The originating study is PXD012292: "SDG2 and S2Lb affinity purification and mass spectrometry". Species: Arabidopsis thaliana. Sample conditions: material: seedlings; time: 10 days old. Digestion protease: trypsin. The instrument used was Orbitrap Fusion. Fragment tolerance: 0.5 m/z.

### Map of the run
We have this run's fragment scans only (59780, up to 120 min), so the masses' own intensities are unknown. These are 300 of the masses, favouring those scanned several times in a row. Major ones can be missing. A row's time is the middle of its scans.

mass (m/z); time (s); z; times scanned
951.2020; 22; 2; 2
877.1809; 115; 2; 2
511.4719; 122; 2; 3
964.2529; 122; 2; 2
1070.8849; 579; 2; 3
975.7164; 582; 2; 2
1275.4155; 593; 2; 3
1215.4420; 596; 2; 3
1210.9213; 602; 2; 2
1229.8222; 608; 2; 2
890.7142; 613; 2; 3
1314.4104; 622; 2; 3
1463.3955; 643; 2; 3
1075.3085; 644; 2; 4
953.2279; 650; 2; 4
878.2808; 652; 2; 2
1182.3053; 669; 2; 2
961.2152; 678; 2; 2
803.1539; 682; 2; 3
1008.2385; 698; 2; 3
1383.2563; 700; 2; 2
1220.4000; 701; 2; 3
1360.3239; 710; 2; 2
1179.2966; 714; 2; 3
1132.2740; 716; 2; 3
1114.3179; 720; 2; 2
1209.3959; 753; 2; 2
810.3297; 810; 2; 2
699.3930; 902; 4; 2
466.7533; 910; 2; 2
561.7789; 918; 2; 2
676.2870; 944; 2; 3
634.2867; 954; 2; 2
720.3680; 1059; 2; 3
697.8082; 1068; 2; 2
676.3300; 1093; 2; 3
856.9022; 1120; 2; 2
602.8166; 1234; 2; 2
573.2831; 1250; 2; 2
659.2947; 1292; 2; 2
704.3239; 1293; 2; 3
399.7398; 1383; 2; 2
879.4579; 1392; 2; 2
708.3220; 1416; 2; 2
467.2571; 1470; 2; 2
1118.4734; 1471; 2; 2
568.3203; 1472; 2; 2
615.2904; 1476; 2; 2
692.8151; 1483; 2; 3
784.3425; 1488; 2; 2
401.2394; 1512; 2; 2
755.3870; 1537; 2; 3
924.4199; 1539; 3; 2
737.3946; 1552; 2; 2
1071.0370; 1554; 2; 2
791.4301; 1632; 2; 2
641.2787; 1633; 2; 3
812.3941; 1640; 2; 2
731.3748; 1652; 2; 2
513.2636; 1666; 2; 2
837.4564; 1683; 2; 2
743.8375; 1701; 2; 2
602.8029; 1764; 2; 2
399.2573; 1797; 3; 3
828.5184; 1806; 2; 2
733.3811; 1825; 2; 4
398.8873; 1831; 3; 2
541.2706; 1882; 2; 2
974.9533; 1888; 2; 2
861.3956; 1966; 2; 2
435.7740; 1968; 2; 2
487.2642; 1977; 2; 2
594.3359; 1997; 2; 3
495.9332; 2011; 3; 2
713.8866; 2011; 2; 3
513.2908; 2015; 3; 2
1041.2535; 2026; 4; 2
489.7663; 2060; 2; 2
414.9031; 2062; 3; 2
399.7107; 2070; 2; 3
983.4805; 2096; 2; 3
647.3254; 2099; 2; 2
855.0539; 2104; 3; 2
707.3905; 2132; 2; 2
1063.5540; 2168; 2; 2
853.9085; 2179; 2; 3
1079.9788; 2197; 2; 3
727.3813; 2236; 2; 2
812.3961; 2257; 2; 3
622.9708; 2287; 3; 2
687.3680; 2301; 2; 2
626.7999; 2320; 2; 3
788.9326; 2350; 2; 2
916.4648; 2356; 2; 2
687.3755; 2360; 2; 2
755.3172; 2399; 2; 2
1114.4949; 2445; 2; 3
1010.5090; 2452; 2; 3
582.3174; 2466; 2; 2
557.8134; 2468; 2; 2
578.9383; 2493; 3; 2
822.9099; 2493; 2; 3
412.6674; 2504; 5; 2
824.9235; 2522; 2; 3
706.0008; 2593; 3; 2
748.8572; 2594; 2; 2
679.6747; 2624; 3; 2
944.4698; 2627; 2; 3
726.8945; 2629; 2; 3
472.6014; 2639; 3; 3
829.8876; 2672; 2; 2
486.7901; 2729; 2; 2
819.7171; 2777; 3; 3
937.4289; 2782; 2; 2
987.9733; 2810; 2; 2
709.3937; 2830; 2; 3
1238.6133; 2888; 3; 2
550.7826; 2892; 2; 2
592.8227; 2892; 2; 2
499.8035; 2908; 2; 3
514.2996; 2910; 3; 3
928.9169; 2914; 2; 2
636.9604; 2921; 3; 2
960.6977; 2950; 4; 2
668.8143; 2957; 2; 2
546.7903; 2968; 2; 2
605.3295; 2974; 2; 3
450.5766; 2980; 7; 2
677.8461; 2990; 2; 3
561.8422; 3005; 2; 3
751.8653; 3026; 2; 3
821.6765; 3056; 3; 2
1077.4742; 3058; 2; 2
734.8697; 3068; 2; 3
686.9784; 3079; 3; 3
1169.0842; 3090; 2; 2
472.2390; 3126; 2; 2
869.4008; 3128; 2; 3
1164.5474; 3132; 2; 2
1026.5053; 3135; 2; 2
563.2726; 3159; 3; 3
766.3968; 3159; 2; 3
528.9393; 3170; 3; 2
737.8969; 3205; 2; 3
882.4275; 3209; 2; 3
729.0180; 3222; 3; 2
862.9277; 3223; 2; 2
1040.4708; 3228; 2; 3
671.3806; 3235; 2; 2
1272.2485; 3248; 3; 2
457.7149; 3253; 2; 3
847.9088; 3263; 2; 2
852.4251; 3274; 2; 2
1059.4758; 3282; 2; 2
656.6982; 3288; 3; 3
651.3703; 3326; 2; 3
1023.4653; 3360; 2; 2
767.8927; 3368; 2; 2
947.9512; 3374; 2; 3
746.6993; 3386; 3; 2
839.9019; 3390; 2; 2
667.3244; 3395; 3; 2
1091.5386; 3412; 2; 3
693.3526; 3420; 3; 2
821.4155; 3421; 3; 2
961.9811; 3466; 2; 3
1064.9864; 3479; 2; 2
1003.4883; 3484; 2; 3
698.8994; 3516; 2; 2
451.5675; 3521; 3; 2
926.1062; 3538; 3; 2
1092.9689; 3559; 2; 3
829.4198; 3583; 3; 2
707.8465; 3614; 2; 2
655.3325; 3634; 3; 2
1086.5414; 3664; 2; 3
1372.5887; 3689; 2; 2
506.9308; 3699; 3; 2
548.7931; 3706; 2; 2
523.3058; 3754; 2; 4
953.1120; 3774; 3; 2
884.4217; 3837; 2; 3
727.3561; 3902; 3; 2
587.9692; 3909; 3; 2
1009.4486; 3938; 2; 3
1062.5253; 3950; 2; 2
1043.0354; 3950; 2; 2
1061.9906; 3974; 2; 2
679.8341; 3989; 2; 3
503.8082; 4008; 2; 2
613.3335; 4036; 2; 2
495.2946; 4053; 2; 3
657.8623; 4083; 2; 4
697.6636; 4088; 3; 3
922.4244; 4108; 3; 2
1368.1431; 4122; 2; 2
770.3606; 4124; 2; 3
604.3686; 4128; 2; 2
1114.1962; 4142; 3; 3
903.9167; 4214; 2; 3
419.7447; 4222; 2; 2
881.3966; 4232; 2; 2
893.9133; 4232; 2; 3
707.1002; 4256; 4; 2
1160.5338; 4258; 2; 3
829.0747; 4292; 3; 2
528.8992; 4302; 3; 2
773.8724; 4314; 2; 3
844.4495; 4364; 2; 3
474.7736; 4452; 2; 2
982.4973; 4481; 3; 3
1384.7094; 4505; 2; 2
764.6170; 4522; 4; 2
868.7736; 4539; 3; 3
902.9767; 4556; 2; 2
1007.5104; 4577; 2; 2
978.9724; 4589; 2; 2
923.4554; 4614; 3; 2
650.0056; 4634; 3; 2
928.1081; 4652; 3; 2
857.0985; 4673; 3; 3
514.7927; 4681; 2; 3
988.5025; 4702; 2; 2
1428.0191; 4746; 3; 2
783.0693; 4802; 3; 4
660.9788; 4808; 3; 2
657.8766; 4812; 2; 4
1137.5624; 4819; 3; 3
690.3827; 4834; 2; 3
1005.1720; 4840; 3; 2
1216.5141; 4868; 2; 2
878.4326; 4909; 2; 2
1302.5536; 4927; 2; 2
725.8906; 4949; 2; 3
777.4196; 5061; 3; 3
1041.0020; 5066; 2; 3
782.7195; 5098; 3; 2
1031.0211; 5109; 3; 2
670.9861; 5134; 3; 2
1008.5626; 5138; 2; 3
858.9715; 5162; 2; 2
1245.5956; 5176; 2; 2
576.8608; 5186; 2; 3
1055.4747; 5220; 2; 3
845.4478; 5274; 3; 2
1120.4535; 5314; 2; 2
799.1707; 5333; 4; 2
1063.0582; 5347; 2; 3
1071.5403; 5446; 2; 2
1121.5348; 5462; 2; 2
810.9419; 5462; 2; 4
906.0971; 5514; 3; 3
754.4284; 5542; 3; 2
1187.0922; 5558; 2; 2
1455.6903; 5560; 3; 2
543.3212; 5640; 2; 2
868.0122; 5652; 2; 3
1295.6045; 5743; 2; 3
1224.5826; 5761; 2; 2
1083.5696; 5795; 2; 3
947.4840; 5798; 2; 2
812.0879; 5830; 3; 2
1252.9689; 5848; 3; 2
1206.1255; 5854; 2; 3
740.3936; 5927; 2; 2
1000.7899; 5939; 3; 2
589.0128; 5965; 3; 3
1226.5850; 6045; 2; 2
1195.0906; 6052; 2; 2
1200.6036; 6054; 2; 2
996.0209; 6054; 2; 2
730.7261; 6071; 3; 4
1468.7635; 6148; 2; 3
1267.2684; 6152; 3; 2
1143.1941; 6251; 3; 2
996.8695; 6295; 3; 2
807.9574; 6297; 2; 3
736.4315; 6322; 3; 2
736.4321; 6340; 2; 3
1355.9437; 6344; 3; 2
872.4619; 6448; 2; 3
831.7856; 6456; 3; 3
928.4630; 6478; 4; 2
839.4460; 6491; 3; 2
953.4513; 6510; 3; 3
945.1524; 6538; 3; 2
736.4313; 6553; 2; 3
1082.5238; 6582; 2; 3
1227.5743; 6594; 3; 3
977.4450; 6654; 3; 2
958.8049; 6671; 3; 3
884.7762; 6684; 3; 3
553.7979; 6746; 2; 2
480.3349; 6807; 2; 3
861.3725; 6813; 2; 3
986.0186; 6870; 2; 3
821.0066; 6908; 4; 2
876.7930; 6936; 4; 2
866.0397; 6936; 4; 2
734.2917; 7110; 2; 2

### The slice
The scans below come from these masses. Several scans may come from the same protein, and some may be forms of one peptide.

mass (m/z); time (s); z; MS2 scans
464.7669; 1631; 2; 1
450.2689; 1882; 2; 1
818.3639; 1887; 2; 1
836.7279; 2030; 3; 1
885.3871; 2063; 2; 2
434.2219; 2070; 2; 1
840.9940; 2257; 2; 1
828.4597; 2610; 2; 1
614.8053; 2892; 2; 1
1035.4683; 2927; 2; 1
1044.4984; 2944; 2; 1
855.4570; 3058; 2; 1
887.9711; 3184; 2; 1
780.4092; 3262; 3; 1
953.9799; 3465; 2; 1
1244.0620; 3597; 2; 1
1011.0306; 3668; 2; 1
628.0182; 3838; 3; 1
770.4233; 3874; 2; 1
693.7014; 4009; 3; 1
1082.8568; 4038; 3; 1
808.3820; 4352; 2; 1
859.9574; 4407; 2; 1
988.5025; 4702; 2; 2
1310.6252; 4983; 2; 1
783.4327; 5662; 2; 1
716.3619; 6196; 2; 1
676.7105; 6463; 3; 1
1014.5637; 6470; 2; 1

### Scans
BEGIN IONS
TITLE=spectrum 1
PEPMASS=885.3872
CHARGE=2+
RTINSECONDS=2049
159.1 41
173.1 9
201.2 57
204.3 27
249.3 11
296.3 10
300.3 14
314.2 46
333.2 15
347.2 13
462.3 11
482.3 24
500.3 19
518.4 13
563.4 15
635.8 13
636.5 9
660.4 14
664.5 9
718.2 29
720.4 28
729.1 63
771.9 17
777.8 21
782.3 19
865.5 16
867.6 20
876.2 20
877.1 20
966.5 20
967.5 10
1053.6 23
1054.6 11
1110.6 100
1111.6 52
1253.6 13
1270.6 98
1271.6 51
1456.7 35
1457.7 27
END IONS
Best hit: EAIWC[Carbamidomethyl]GSTNSTTEEGK
Estimated confidence: 99%
Fragment matches:
* 1110.6 = y11
* 1270.6 = y12
* 729.1 = y13^2
* 201.2 = b2
* 1111.6 = y11+i
* 1271.6 = y12+i
* 314.2 = b3
* 159.1 = imm(W)
* 1456.7 = y13
* 204.3 = y2
* 1457.7 = y13+i
* 482.3 = b4-H2O
* 1053.6 = y10
* 966.5 = y9
* 876.2 = parent-H2O^2
* 500.3 = b4
* 865.5 = y8
* 563.4 = y5
* 333.2 = y3
* 660.4 = b5
* 1253.6 = y12-NH3
* 635.8 = y12^2
* 518.4 = y10-H2O^2
* 462.3 = y4
* 1054.6 = y10+i
* 967.5 = y9+i
* 296.3 = b3-H2O
* 664.5 = y6
* 173.1 = a2

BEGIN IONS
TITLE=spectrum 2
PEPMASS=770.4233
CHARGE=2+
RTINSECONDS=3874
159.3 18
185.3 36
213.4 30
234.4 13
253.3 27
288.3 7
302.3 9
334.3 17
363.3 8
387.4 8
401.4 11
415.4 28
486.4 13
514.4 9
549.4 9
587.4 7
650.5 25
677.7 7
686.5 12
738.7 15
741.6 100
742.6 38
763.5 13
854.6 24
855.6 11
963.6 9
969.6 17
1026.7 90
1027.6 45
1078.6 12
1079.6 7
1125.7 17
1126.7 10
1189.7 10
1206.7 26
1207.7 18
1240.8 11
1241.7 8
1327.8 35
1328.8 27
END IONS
Best hit: VLSDVGDIPVQEIR
Estimated confidence: 99%
Fragment matches:
* 741.6 = y6
* 1026.7 = y9
* 1027.6 = y9+i
* 742.6 = y6+i
* 185.3 = a2
* 1327.8 = y12
* 213.4 = b2
* 415.4 = b4
* 1328.8 = y12+i
* 854.6 = y7
* 969.6 = y8
* 1125.7 = y10
* 486.4 = a5
* 686.5 = b7
* 1240.8 = y11
* 855.6 = y7+i
* 1126.7 = y10+i
* 514.4 = b5
* 387.4 = a4
* 1241.7 = y11+i
* 288.3 = y2

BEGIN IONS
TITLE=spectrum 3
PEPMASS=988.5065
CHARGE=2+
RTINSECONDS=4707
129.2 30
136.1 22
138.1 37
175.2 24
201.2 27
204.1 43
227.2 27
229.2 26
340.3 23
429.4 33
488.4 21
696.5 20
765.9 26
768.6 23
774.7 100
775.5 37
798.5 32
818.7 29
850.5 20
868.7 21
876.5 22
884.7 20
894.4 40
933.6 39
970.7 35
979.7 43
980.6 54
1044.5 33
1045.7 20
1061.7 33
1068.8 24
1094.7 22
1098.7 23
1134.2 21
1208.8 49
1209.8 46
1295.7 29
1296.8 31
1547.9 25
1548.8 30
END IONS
Best hit: IDISPEIFQGTINQESGK
Estimated confidence: 90%
Fragment matches:
* 774.7 = y14^2
* 1208.8 = y11
* 1209.8 = y11+i
* 204.1 = y2
* 979.7 = parent-H2O^2
* 933.6 = y9
* 775.5 = y7
* 429.4 = b4
* 1061.7 = y10
* 1296.8 = b12-H2O
* 129.2 = y1-H2O
* 1548.8 = y14+i
* 201.2 = a2
* 229.2 = b2
* 1547.9 = y14
* 768.6 = b7
* 876.5 = y8

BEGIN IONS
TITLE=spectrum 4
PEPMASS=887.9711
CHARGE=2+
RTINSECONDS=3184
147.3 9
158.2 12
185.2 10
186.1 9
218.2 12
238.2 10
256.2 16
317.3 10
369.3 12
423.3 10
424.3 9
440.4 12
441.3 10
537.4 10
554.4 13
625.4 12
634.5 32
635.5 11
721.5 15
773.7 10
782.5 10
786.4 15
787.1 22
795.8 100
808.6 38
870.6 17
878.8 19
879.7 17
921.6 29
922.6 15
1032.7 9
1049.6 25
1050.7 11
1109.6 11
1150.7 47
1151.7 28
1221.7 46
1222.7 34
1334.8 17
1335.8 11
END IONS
Best hit: NAPSALATQLSSPGYVAK
Estimated confidence: 99%
Fragment matches:
* 795.8 = y16^2
* 1150.7 = y11
* 1221.7 = y12
* 808.6 = y8
* 1222.7 = y12+i
* 634.5 = y6
* 921.6 = y9
* 1151.7 = y11+i
* 1049.6 = y10
* 1334.8 = y13
* 721.5 = y7
* 922.6 = y9+i
* 554.4 = b6
* 218.2 = y2
* 625.4 = b7
* 158.2 = a2
* 1050.7 = y10+i
* 635.5 = y6+i
* 1335.8 = y13+i
* 317.3 = y3
* 537.4 = y5 or b6-NH3
* 441.3 = b5
* 423.3 = b5-H2O
* 186.1 = b2
* 1032.7 = y10-NH3
* 147.3 = y1

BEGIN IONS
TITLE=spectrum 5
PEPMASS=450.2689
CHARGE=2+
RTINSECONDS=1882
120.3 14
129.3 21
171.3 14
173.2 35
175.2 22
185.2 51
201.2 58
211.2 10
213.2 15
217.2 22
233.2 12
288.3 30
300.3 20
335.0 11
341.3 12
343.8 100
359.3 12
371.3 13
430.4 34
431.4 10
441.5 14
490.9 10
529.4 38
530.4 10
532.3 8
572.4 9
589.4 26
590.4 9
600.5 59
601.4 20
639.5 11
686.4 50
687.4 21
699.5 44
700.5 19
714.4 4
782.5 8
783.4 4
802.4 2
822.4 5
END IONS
Best hit: AEVAVALAR
Estimated confidence: 99%
Fragment matches:
* 600.5 = y6
* 201.2 = b2
* 699.5 = y7
* 529.4 = y5
* 173.2 = a2
* 430.4 = y4
* 175.2 = y1
* 601.4 = y6+i
* 300.3 = b3
* 700.5 = y7+i
* 441.5 = parent-H2O^2
* 371.3 = b4
* 341.3 = y3-H2O
* 359.3 = y3
* 530.4 = y5+i
* 431.4 = y4+i

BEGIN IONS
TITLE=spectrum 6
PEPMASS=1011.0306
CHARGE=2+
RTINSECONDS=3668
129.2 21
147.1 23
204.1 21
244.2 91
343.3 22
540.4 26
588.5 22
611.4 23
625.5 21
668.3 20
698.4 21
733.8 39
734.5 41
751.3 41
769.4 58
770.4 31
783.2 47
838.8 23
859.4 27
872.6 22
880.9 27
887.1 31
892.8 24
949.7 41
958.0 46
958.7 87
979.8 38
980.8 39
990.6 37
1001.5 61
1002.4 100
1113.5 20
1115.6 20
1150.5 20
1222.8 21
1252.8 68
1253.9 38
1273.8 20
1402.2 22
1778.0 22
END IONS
Best hit: HDASEASAPLGTSEIVLVPK
Estimated confidence: 99%
Fragment matches:
* 1002.4 = parent-H2O^2
* 244.2 = y2
* 1252.8 = y12
* 769.4 = b8
* 751.3 = b8-H2O
* 1253.9 = y12+i
* 979.8 = b10
* 770.4 = b8+i
* 540.4 = b5
* 611.4 = b6
* 147.1 = y1
* 1778.0 = b18
* 343.3 = y3
* 129.2 = y1-H2O
* 698.4 = b7

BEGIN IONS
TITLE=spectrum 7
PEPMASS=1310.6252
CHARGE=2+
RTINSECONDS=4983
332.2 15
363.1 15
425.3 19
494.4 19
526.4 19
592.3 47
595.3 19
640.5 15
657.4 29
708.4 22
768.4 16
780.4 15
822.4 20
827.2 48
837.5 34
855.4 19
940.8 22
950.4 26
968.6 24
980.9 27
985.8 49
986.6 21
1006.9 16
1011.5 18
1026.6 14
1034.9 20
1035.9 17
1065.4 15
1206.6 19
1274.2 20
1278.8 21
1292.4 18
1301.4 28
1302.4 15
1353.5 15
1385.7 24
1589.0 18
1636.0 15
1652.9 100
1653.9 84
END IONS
Best hit: LESYFQSIPGIQM[Oxidation]VAC[Carbamidomethyl]STPYNAK
Estimated confidence: 99%
Fragment matches:
* 1652.9 = y15
* 1653.9 = y15+i
* 827.2 = y15^2
* 592.3 = y5
* 837.5 = b7-H2O
* 950.4 = b8-H2O
* 1385.7 = y12
* 968.6 = b8
* 855.4 = b7
* 1011.5 = y9
* 768.4 = b6
* 332.2 = y3
* 640.5 = b5
* 780.4 = y7

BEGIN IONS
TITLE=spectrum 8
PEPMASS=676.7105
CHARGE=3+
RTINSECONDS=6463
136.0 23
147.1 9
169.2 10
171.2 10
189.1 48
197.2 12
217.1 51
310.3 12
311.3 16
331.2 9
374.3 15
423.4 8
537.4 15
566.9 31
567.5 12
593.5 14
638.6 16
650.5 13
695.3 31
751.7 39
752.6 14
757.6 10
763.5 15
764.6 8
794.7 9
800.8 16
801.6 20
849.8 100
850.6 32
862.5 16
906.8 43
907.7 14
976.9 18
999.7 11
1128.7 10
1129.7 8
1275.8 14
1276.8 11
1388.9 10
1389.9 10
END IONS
Best hit: SENPVILFEHVLLYNLK
Estimated confidence: 99%
Fragment matches:
* 849.8 = y14^2
* 217.1 = b2
* 189.1 = a2
* 906.8 = y15^2
* 751.7 = y12^2
* 695.3 = y11^2
* 566.9 = y14^3
* 136.0 = imm(Y)
* 638.6 = y10^2
* 862.5 = y7
* 800.8 = y13^2
* 537.4 = y4
* 374.3 = y3
* 763.5 = y6
* 1275.8 = y10
* 650.5 = y5
* 1276.8 = y10+i
* 999.7 = y8
* 1128.7 = y9
* 1389.9 = y11+i
* 1388.9 = y11
* 147.1 = y1
* 331.2 = b3
* 1129.7 = y9+i
* 764.6 = y6+i

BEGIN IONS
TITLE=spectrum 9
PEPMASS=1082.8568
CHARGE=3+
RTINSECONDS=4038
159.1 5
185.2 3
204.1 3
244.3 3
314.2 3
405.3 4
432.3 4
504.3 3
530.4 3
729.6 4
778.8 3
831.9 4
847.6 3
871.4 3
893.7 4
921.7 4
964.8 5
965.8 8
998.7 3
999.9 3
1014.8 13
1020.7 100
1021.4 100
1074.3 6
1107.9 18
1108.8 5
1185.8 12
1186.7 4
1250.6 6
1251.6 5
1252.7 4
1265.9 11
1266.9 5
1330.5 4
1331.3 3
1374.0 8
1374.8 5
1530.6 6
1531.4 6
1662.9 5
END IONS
Best hit: SVPSESEC[Carbamidomethyl]GVTALSASQVHGGQLAAGFADGSLR selected as M+1
Estimated confidence: 85%
Not ruled out: another sequence or form, probability 15%
Fragment matches:
* 1020.7 = y31^3 or b21^2
* 1107.9 = y23^2
* 1014.8 = y31-H2O^3 or y31-NH3^3
* 1185.8 = y25^2
* 1265.9 = y26^2
* 1374.0 = y28^2
* 1530.6 = y31^2
* 159.1 = a2
* 432.3 = y4
* 1330.5 = y27^2
* 921.7 = y19^2
* 893.7 = y9
* 778.8 = y16^2

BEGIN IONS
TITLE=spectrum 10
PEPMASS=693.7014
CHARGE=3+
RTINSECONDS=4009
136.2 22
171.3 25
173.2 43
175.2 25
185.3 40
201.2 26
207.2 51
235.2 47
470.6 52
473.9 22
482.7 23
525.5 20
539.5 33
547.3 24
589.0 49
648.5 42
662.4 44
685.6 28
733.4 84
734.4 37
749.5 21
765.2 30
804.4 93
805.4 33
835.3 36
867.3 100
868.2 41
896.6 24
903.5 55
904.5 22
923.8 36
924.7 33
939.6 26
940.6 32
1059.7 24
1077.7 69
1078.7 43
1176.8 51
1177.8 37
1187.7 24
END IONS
Best hit: TALLHPFSPIVVAADENER
Estimated confidence: 99%
Fragment matches:
* 804.4 = y7
* 733.4 = y6
* 1077.7 = b10
* 903.5 = y8
* 1176.8 = b11
* 589.0 = b11^2
* 662.4 = y5
* 1078.7 = b10+i
* 173.2 = b2
* 734.4 = y6+i
* 1177.8 = b11+i
* 539.5 = b10^2
* 805.4 = y7+i
* 175.2 = y1
* 1059.7 = b10-H2O
* 547.3 = y4
* 482.7 = b9^2
* 904.5 = y8+i
* 473.9 = b9-H2O^2

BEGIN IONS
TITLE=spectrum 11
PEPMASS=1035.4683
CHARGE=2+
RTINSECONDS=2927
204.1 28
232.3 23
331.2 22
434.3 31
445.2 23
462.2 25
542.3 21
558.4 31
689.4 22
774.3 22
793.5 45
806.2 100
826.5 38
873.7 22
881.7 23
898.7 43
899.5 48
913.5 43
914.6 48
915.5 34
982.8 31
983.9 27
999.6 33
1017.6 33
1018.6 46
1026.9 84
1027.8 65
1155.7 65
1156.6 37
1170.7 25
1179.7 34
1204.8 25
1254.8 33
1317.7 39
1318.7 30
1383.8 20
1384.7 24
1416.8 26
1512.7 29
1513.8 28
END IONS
Best hit: NSENIEEVTNFSDNGSSVK
Estimated confidence: 90%
Fragment matches:
* 1026.9 = parent-H2O^2
* 1155.7 = y11
* 793.5 = y8
* 1156.6 = y11+i
* 1254.8 = y12
* 558.4 = b5
* 1512.7 = y14
* 1513.8 = y14+i
* 445.2 = b4
* 331.2 = b3
* 689.4 = y7-NH3
* 1383.8 = y13

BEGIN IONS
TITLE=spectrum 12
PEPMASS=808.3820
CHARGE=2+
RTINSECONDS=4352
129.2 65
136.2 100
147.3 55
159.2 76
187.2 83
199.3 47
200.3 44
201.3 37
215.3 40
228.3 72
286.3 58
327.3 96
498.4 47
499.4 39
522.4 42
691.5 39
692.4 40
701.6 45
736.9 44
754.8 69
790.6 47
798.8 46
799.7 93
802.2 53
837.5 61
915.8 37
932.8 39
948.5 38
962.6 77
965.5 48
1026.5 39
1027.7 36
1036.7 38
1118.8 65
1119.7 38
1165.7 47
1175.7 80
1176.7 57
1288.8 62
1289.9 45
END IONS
Best hit: DTSFSLQSVEDIM[Oxidation]K
Estimated confidence: 90%
Fragment matches:
* 799.7 = parent-H2O^2
* 129.2 = y1-H2O
* 837.5 = y7
* 147.3 = y1
* 965.5 = y8
* 1165.7 = y10
* 522.4 = y4

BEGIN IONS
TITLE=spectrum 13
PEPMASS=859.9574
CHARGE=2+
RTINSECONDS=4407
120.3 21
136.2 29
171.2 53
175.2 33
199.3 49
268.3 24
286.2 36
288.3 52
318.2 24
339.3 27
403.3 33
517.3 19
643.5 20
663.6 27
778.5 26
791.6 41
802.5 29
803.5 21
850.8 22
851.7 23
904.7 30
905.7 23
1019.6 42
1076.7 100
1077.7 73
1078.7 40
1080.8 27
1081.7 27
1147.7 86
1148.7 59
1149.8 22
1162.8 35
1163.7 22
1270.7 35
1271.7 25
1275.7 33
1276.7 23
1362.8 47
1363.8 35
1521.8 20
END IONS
Best hit: VVSASQAGDIQFLDLR
Estimated confidence: 99%
Fragment matches:
* 1076.7 = y9
* 1147.7 = y10
* 1077.7 = y9+i
* 1148.7 = y10+i
* 171.2 = a2
* 288.3 = y2
* 199.3 = b2
* 1362.8 = y12
* 1019.6 = y8
* 791.6 = y6
* 286.2 = b3
* 1363.8 = y12+i
* 1275.7 = y11
* 403.3 = y3
* 175.2 = y1
* 904.7 = y7
* 663.6 = y5
* 339.3 = b4-H2O
* 268.3 = b3-H2O
* 1276.7 = y11+i
* 850.8 = parent-H2O^2
* 120.3 = imm(F)
* 643.5 = b7

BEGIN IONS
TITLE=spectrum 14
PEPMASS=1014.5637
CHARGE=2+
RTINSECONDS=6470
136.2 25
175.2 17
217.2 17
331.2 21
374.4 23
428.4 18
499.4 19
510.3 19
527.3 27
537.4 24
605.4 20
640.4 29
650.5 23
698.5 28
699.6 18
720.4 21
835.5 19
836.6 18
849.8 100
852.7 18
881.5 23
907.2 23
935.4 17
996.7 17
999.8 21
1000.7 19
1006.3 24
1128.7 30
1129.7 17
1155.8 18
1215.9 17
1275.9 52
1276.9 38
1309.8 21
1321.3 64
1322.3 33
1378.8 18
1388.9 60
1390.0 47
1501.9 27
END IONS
Same neutral mass as scan 8, at another charge and at about the same time. The peaks in common include scan 8's y3, y4, y5, y8, y9, y10, y11 and y14^2.
Best hit: SENPVILFEHVLLYNLK
Estimated confidence: 99%
Fragment matches:
* 849.8 = y14^2
* 1388.9 = y11
* 1275.9 = y10
* 1390.0 = y11+i
* 1276.9 = y10+i
* 1128.7 = y9
* 640.4 = b6
* 527.3 = b5
* 1501.9 = y12
* 136.2 = imm(Y)
* 537.4 = y4
* 374.4 = y3
* 650.5 = y5
* 331.2 = b3
* 999.8 = y8
* 510.3 = b5-NH3
* 499.4 = a5
* 1378.8 = b12
* 428.4 = b4
* 217.2 = b2
* 1129.7 = y9+i

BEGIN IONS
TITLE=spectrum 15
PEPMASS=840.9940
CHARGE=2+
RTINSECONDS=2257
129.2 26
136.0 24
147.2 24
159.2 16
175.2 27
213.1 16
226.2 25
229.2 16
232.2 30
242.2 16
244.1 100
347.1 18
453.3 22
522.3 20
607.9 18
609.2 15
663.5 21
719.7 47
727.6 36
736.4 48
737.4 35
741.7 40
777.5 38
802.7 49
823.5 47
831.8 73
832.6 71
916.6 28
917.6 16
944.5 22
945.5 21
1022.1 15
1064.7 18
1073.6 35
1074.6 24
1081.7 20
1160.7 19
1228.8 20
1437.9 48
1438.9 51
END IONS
Best hit: KDNLHKQSLMLLLK
Estimated confidence: 60%
Not ruled out: another sequence or form, probability 40%
Fragment matches:
* 244.1 = b2
* 831.8 = parent-H2O^2
* 1438.9 = y12+i
* 1437.9 = y12
* 736.4 = b6
* 719.7 = y12^2
* 1073.6 = y9
* 129.2 = y1-H2O
* 226.2 = b2-H2O
* 1074.6 = y9+i
* 147.2 = y1
* 453.3 = b4-H2O
* 1064.7 = b9
* 242.2 = y2-H2O

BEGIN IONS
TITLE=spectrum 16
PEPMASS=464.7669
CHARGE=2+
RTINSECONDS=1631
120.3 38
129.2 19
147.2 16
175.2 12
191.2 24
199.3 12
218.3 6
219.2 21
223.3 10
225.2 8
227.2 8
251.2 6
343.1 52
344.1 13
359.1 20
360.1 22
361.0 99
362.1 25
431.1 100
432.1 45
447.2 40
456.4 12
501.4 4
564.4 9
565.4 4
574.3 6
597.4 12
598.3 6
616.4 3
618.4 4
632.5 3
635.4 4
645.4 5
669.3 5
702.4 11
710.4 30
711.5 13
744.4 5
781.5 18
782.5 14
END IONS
Best hit: FALEHIAK
Estimated confidence: 99%
Fragment matches:
* 710.4 = y6
* 191.2 = a2
* 219.2 = b2
* 129.2 = y1-H2O
* 781.5 = y7
* 147.2 = y1
* 597.4 = y5
* 218.3 = y2
* 598.3 = b5

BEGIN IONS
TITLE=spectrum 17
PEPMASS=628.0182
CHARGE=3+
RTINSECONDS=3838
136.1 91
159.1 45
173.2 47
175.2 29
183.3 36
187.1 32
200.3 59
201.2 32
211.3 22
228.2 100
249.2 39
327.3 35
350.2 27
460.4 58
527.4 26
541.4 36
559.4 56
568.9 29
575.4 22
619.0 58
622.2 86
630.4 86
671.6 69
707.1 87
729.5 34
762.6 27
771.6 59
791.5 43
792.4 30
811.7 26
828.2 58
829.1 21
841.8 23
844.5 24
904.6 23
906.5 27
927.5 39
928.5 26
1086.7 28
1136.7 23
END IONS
Best hit: LNLGAAINASRFASHALR
Estimated confidence: 90%
Fragment matches:
* 228.2 = b2
* 622.2 = parent-H2O^3
* 200.3 = a2
* 771.6 = y15^2
* 828.2 = y16^2
* 541.4 = b11^2
* 175.2 = y1
* 762.6 = b15^2 or y15-H2O^2

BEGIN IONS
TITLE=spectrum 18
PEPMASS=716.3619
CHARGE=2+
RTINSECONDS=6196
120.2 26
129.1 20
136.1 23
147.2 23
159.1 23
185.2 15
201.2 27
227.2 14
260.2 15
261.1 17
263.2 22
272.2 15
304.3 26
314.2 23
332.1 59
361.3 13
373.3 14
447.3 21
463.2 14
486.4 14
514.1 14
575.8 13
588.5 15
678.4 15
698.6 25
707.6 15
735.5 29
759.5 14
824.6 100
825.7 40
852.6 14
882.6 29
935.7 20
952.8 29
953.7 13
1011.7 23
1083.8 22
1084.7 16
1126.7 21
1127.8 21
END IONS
Best hit: ASFDEFFNLLTK
Estimated confidence: 99%
Fragment matches:
* 735.5 = y6
* 882.6 = y7
* 120.2 = imm(F)
* 1011.7 = y8
* 147.2 = y1
* 159.1 = b2
* 1126.7 = y9
* 129.1 = y1-H2O
* 707.6 = parent-H2O^2
* 588.5 = y5
* 361.3 = y3

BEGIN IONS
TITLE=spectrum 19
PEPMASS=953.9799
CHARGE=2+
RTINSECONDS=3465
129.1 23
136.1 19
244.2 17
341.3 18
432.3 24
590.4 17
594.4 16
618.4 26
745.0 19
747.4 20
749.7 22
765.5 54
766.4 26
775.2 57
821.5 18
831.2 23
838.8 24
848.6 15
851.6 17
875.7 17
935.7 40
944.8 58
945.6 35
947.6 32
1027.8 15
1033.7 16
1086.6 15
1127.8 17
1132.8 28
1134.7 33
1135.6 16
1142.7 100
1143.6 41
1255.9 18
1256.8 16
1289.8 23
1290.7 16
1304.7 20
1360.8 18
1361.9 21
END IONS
Best hit: FVYAHFPINASIDGNNK
Estimated confidence: 99%
Fragment matches:
* 1142.7 = y11
* 944.8 = parent-H2O^2
* 765.5 = b6
* 1143.6 = y11+i
* 947.6 = a8
* 618.4 = b5
* 766.4 = b6+i
* 432.3 = y4
* 831.2 = y15^2
* 1289.8 = y12
* 129.1 = y1-H2O
* 749.7 = y14^2
* 747.4 = y7 or b6-H2O
* 136.1 = imm(Y)
* 1360.8 = b12
* 590.4 = a5
* 244.2 = y2-NH3
* 1290.7 = y12+i

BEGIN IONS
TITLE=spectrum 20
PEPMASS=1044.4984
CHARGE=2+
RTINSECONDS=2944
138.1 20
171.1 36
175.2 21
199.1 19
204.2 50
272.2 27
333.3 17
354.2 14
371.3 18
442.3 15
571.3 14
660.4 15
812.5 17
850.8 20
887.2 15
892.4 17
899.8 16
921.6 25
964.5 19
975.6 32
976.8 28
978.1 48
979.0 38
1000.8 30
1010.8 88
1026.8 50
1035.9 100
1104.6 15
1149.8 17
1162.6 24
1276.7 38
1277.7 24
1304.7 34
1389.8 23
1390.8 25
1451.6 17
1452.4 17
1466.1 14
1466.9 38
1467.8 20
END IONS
Best hit: QEIAEQLNLQDNETEASR
Estimated confidence: 99%
Fragment matches:
* 1035.9 = parent-H2O^2
* 1276.7 = y11
* 921.6 = y8
* 1390.8 = y12+i
* 1277.7 = y11+i
* 1162.6 = y10
* 1389.8 = y12
* 175.2 = y1
* 850.8 = y15-H2O^2
* 371.3 = b3
* 812.5 = b7
* 333.3 = y3
* 1149.8 = b10-H2O
* 442.3 = b4
* 354.2 = b3-NH3
* 571.3 = b5

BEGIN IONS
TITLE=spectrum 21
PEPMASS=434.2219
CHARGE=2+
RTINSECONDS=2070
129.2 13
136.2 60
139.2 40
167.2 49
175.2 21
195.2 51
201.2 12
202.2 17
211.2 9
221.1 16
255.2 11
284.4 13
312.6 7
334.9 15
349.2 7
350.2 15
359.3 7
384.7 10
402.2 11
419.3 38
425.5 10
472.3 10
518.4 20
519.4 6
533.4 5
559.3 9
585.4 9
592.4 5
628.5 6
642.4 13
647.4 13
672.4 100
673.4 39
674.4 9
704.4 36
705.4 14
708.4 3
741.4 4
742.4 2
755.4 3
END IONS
Best hit: YGEVPFR
Estimated confidence: 99%
Fragment matches:
* 419.3 = y3
* 704.4 = y6
* 175.2 = y1
* 518.4 = y4
* 221.1 = b2
* 350.2 = b3
* 705.4 = y6+i
* 647.4 = y5
* 402.2 = y3-NH3
* 425.5 = parent-H2O^2
* 519.4 = y4+i

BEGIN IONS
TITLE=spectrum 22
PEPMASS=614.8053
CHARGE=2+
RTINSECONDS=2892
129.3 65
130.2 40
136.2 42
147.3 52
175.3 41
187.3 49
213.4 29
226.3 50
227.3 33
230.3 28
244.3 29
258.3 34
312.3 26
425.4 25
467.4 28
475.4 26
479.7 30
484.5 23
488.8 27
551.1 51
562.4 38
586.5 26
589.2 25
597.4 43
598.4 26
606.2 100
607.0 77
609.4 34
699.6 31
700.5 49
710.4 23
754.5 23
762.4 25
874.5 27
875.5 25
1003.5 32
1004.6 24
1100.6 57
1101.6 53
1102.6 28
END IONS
Best hit: KPEFEEFFR
Estimated confidence: 98%
Fragment matches:
* 606.2 = parent-H2O^2
* 1100.6 = y8
* 551.1 = y8^2
* 226.3 = b2
* 175.3 = y1
* 1003.5 = y7
* 874.5 = y6
* 1004.6 = y7+i
* 484.5 = b4-H2O
* 710.4 = y5-NH3

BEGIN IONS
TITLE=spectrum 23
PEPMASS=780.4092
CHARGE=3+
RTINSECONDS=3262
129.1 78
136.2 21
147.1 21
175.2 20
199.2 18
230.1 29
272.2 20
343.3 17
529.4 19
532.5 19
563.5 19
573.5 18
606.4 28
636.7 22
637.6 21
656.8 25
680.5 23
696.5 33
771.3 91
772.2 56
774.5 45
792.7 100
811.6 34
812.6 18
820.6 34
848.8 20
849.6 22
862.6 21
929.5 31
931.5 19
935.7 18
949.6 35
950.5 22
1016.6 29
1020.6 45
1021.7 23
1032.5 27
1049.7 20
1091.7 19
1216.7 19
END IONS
Best hit: LKPSSPPEVQANAAETLC[Carbamidomethyl]AISR
Estimated confidence: 90%
Fragment matches:
* 1020.6 = y9
* 774.5 = parent-H2O^3
* 949.6 = y8
* 820.6 = y7
* 606.4 = y5
* 1021.7 = y9+i
* 950.5 = y8+i
* 1049.7 = y20^2
* 175.2 = y1
* 532.5 = b10^2
* 931.5 = y8-H2O
* 1091.7 = y10
* 935.7 = b9

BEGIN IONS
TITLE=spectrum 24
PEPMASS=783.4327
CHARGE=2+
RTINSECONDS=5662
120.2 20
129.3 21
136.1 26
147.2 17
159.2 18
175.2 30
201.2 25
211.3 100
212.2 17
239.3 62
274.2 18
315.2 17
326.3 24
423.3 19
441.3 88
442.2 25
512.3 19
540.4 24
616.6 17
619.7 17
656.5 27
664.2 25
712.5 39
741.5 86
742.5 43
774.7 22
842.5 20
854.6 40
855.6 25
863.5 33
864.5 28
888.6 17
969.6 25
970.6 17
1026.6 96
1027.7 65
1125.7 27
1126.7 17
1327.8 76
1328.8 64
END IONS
Compared with scan 2, the neutral mass is about 26.02 Da heavier. The peaks in common include scan 2's y6, y7, y8, y9, y10 and y12. Moved by the same mass: that scan's b2 to 239.3, b4 to 441.3, b5 to 540.4, b7 to 712.5.
Best hit: [Delta:H(2)C(2)]-VLSDVGDIPVQEIR
Estimated confidence: 80%
Not ruled out: another sequence or form, probability 20%
Fragment matches:
* 211.3 = a2
* 1026.6 = y9
* 441.3 = b4
* 741.5 = y6
* 1327.8 = y12
* 1027.7 = y9+i
* 1328.8 = y12+i
* 239.3 = b2
* 742.5 = y6+i
* 854.6 = y7
* 712.5 = b7
* 175.2 = y1
* 1125.7 = y10
* 855.6 = y7+i
* 969.6 = y8
* 442.2 = b4+i
* 540.4 = b5
* 326.3 = b3
* 774.7 = parent-H2O^2
* 512.3 = a5
* 423.3 = b4-H2O
* 1126.7 = y10+i
* 970.6 = y8+i

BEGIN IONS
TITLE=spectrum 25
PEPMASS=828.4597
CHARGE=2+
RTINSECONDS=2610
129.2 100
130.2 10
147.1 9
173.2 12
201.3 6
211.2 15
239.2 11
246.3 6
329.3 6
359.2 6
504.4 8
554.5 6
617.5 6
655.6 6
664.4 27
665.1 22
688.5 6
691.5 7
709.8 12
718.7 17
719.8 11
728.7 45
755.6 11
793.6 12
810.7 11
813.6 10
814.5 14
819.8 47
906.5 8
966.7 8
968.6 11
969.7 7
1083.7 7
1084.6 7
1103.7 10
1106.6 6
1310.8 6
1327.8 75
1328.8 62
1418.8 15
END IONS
Best hit: SLKPFDLHTIGNSVK
Estimated confidence: 99%
Fragment matches:
* 129.2 = y1-H2O
* 1327.8 = y12
* 1328.8 = y12+i
* 819.8 = parent-H2O^2
* 728.7 = y13^2
* 664.4 = y12^2
* 718.7 = y7
* 173.2 = a2
* 968.6 = y9
* 755.6 = b14^2
* 147.1 = y1
* 504.4 = y5
* 1083.7 = y10
* 969.7 = y9+i
* 329.3 = b3
* 617.5 = y6
* 246.3 = y2
* 655.6 = y12-H2O^2
* 201.3 = b2
* 688.5 = b6
* 1310.8 = y12-NH3

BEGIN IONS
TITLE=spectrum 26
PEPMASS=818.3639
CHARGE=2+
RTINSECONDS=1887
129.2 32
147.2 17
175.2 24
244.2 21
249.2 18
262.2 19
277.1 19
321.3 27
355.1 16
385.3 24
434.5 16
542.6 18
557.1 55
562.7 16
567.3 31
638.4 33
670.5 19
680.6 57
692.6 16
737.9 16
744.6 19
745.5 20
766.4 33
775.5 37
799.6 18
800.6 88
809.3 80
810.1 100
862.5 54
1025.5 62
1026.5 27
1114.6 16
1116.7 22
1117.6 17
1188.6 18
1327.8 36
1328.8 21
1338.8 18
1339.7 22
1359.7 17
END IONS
Best hit: FEGNYYSHASSFAR
Estimated confidence: 99%
Fragment matches:
* 809.3 = parent-H2O^2
* 1025.5 = y9
* 680.6 = y12^2
* 862.5 = y8
* 775.5 = y7
* 638.4 = y6
* 567.3 = y5
* 1026.5 = y9+i
* 175.2 = y1
* 277.1 = b2
* 249.2 = a2
* 1188.6 = y10
* 1359.7 = y12

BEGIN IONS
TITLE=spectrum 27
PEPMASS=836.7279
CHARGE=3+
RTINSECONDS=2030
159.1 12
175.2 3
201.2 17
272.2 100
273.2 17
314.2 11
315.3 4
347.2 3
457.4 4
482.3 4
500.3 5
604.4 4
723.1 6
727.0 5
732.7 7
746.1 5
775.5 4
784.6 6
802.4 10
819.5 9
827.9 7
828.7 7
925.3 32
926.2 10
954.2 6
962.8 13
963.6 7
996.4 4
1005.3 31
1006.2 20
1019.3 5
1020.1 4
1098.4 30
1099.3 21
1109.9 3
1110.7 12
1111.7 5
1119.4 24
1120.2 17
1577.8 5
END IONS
Relative to scan 1, this peptide measures about 738.40 Da heavier. The peaks in common include that scan's b2, b3 and b4. Moved by the same mass, divided by the ion's charge: that scan's y12^2 to 1005.3 (y18^2 here), y13^2 to 1098.4 (y19^2 here).
Best hit: EAIWC[Carbamidomethyl]GSTNSTTEEGKELKDPR
Estimated confidence: 90%
Fragment matches:
* 272.2 = y2
* 925.3 = y17^2
* 1005.3 = y18^2
* 1098.4 = y19^2
* 1119.4 = b20^2
* 201.2 = b2
* 159.1 = imm(W)
* 314.2 = b3
* 802.4 = y14^2
* 732.7 = y19^3
* 1019.3 = b9
* 500.3 = b4
* 482.3 = b4-H2O
* 604.4 = b11^2
* 1020.1 = b9+i
* 175.2 = y1
* 1109.9 = b20-H2O^2

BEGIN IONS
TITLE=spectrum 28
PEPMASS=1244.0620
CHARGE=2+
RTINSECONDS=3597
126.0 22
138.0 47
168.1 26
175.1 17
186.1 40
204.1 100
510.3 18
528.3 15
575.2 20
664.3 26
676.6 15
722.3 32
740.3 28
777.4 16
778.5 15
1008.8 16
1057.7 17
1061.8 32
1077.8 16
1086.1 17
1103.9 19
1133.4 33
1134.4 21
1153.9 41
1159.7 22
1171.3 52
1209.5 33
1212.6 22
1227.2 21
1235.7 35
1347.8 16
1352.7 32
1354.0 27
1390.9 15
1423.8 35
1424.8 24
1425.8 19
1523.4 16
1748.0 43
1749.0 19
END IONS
Best hit: SGFAM[Oxidation]TEPQVASSDATNIEC[Carbamidomethyl]SIR
Estimated confidence: 90%
Fragment matches:
* 1748.0 = y16
* 1423.8 = y13
* 1352.7 = y12
* 722.3 = b7-H2O
* 740.3 = b7
* 664.3 = y5
* 1749.0 = y16+i
* 510.3 = b5
* 175.1 = y1
* 777.4 = y6

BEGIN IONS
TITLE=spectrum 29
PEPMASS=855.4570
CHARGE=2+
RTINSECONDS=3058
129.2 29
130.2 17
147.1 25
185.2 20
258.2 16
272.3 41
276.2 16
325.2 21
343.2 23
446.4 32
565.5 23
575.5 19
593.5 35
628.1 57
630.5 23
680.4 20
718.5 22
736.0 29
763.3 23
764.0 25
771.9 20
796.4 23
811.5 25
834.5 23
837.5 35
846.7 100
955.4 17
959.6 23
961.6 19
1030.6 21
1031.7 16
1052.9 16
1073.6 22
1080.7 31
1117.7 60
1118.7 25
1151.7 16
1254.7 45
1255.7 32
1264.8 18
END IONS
Best hit: ALASLHSADVDAIGLEK
Estimated confidence: 99%
Fragment matches:
* 846.7 = parent-H2O^2
* 1117.7 = y11
* 628.1 = y12^2
* 1254.7 = y12
* 593.5 = b6
* 446.4 = y4
* 1255.7 = y12+i
* 1080.7 = b11
* 129.2 = y1-H2O
* 1118.7 = y11+i
* 147.1 = y1
* 343.2 = b4
* 959.6 = y9
* 630.5 = y6
* 565.5 = a6
* 325.2 = b4-H2O
* 1030.6 = y10
* 680.4 = b7
* 185.2 = b2
* 575.5 = b6-H2O
* 1264.8 = b13
* 1031.7 = y10+i
* 276.2 = y2
* 258.2 = y2-H2O
* 1151.7 = b12

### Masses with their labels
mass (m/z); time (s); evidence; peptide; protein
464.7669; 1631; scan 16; FALEHIAK; RAPTOR1
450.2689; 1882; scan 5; AEVAVALAR; RAPTOR1
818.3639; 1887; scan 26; FEGNYYSHASSFAR; ARGAH2
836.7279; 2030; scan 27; EAIWC[Carbamidomethyl]GSTNSTTEEGKELKDPR; ARGAH2
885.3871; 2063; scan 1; EAIWC[Carbamidomethyl]GSTNSTTEEGK; ARGAH2
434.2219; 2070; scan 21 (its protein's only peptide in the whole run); YGEVPFR; JMJ21 (rests on one peptide)
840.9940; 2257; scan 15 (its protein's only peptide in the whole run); KDNLHKQSLMLLLK (uncertain); WAPL1, if the peptide is right (rests on one peptide)
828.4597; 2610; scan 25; SLKPFDLHTIGNSVK; PDH-E1 BETA
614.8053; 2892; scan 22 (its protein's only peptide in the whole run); KPEFEEFFR; PPR4 (rests on one peptide)
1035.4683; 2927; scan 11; NSENIEEVTNFSDNGSSVK; ECA2
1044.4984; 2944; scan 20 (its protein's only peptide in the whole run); QEIAEQLNLQDNETEASR; DELTA-ADR (rests on one peptide)
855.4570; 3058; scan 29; ALASLHSADVDAIGLEK; IBR3
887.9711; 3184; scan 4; NAPSALATQLSSPGYVAK; SIT4 phosphatase-associated family protein (A0A178WMU8)
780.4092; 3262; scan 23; LKPSSPPEVQANAAETLC[Carbamidomethyl]AISR; SIT4 phosphatase-associated family protein (A0A178WMU8)
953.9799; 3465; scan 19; FVYAHFPINASIDGNNK; RPL9D
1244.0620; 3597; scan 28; SGFAM[Oxidation]TEPQVASSDATNIEC[Carbamidomethyl]SIR; IBR3
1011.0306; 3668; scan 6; HDASEASAPLGTSEIVLVPK; RAPTOR1
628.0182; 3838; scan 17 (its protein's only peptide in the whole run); LNLGAAINASRFASHALR; CNGC3.C (A0A178VXJ4) (rests on one peptide)
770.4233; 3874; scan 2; VLSDVGDIPVQEIR; ARGAH2
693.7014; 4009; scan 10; TALLHPFSPIVVAADENER; RAPTOR1 (or a close relative)
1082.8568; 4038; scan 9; SVPSESEC[Carbamidomethyl]GVTALSASQVHGGQLAAGFADGSLR selected as M+1; RAPTOR1
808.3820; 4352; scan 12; DTSFSLQSVEDIM[Oxidation]K; SRK2G
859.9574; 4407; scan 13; VVSASQAGDIQFLDLR; RAPTOR1
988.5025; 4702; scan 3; IDISPEIFQGTINQESGK; Uncharacterized protein (A0A654GDA3)
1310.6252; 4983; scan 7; LESYFQSIPGIQM[Oxidation]VAC[Carbamidomethyl]STPYNAK; PDH-E1 BETA (or a close relative)
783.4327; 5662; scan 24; [Delta:H(2)C(2)]-VLSDVGDIPVQEIR (uncertain); ARGAH2, if the peptide is right
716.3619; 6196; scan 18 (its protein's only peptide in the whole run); ASFDEFFNLLTK; PAT1H1 (rests on one peptide)
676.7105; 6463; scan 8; SENPVILFEHVLLYNLK; PDH-E1 BETA (or a close relative)
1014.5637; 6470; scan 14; SENPVILFEHVLLYNLK; PDH-E1 BETA (or a close relative)

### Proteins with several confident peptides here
- Scans 1, 2, 26 and 27: 4 peptides of Arginase 2, chloroplastic/mitochondrial (ARGAH2, Q9ZPF5). These scans cover residues 93-128 and 196-209 of its 344 residues. Scan 24 may belong here too.
- Scans 4 and 23: 2 peptides of SIT4 phosphatase-associated family protein (AXX17_At1g07730, A0A178WMU8). These scans cover residues 201-240 of its 816 residues.
- Scans 5, 6, 9, 10, 13 and 16: 6 peptides of Regulatory-associated protein of TOR 1 (RAPTOR1, Q93YQ1). These scans cover residues 78-97, 710-718, 998-1005, 1032-1050, 1164-1196 and 1233-1248 of its 1344 residues. 1 of the peptides could also come from a close relative.
- Scans 7, 8, 14 and 25: 3 peptides of Pyruvate dehydrogenase E1 component subunit beta-2, chloroplastic (PDH-E1 BETA, Q9C6Z3). These scans cover residues 215-237, 246-262 and 319-333 of its 406 residues. 2 of the peptides could also come from a close relative.
- Scans 28 and 29: 2 peptides of Probable acyl-CoA dehydrogenase IBR3 (IBR3, Q8RWZ3). These scans cover residues 154-170 and 553-575 of its 824 residues.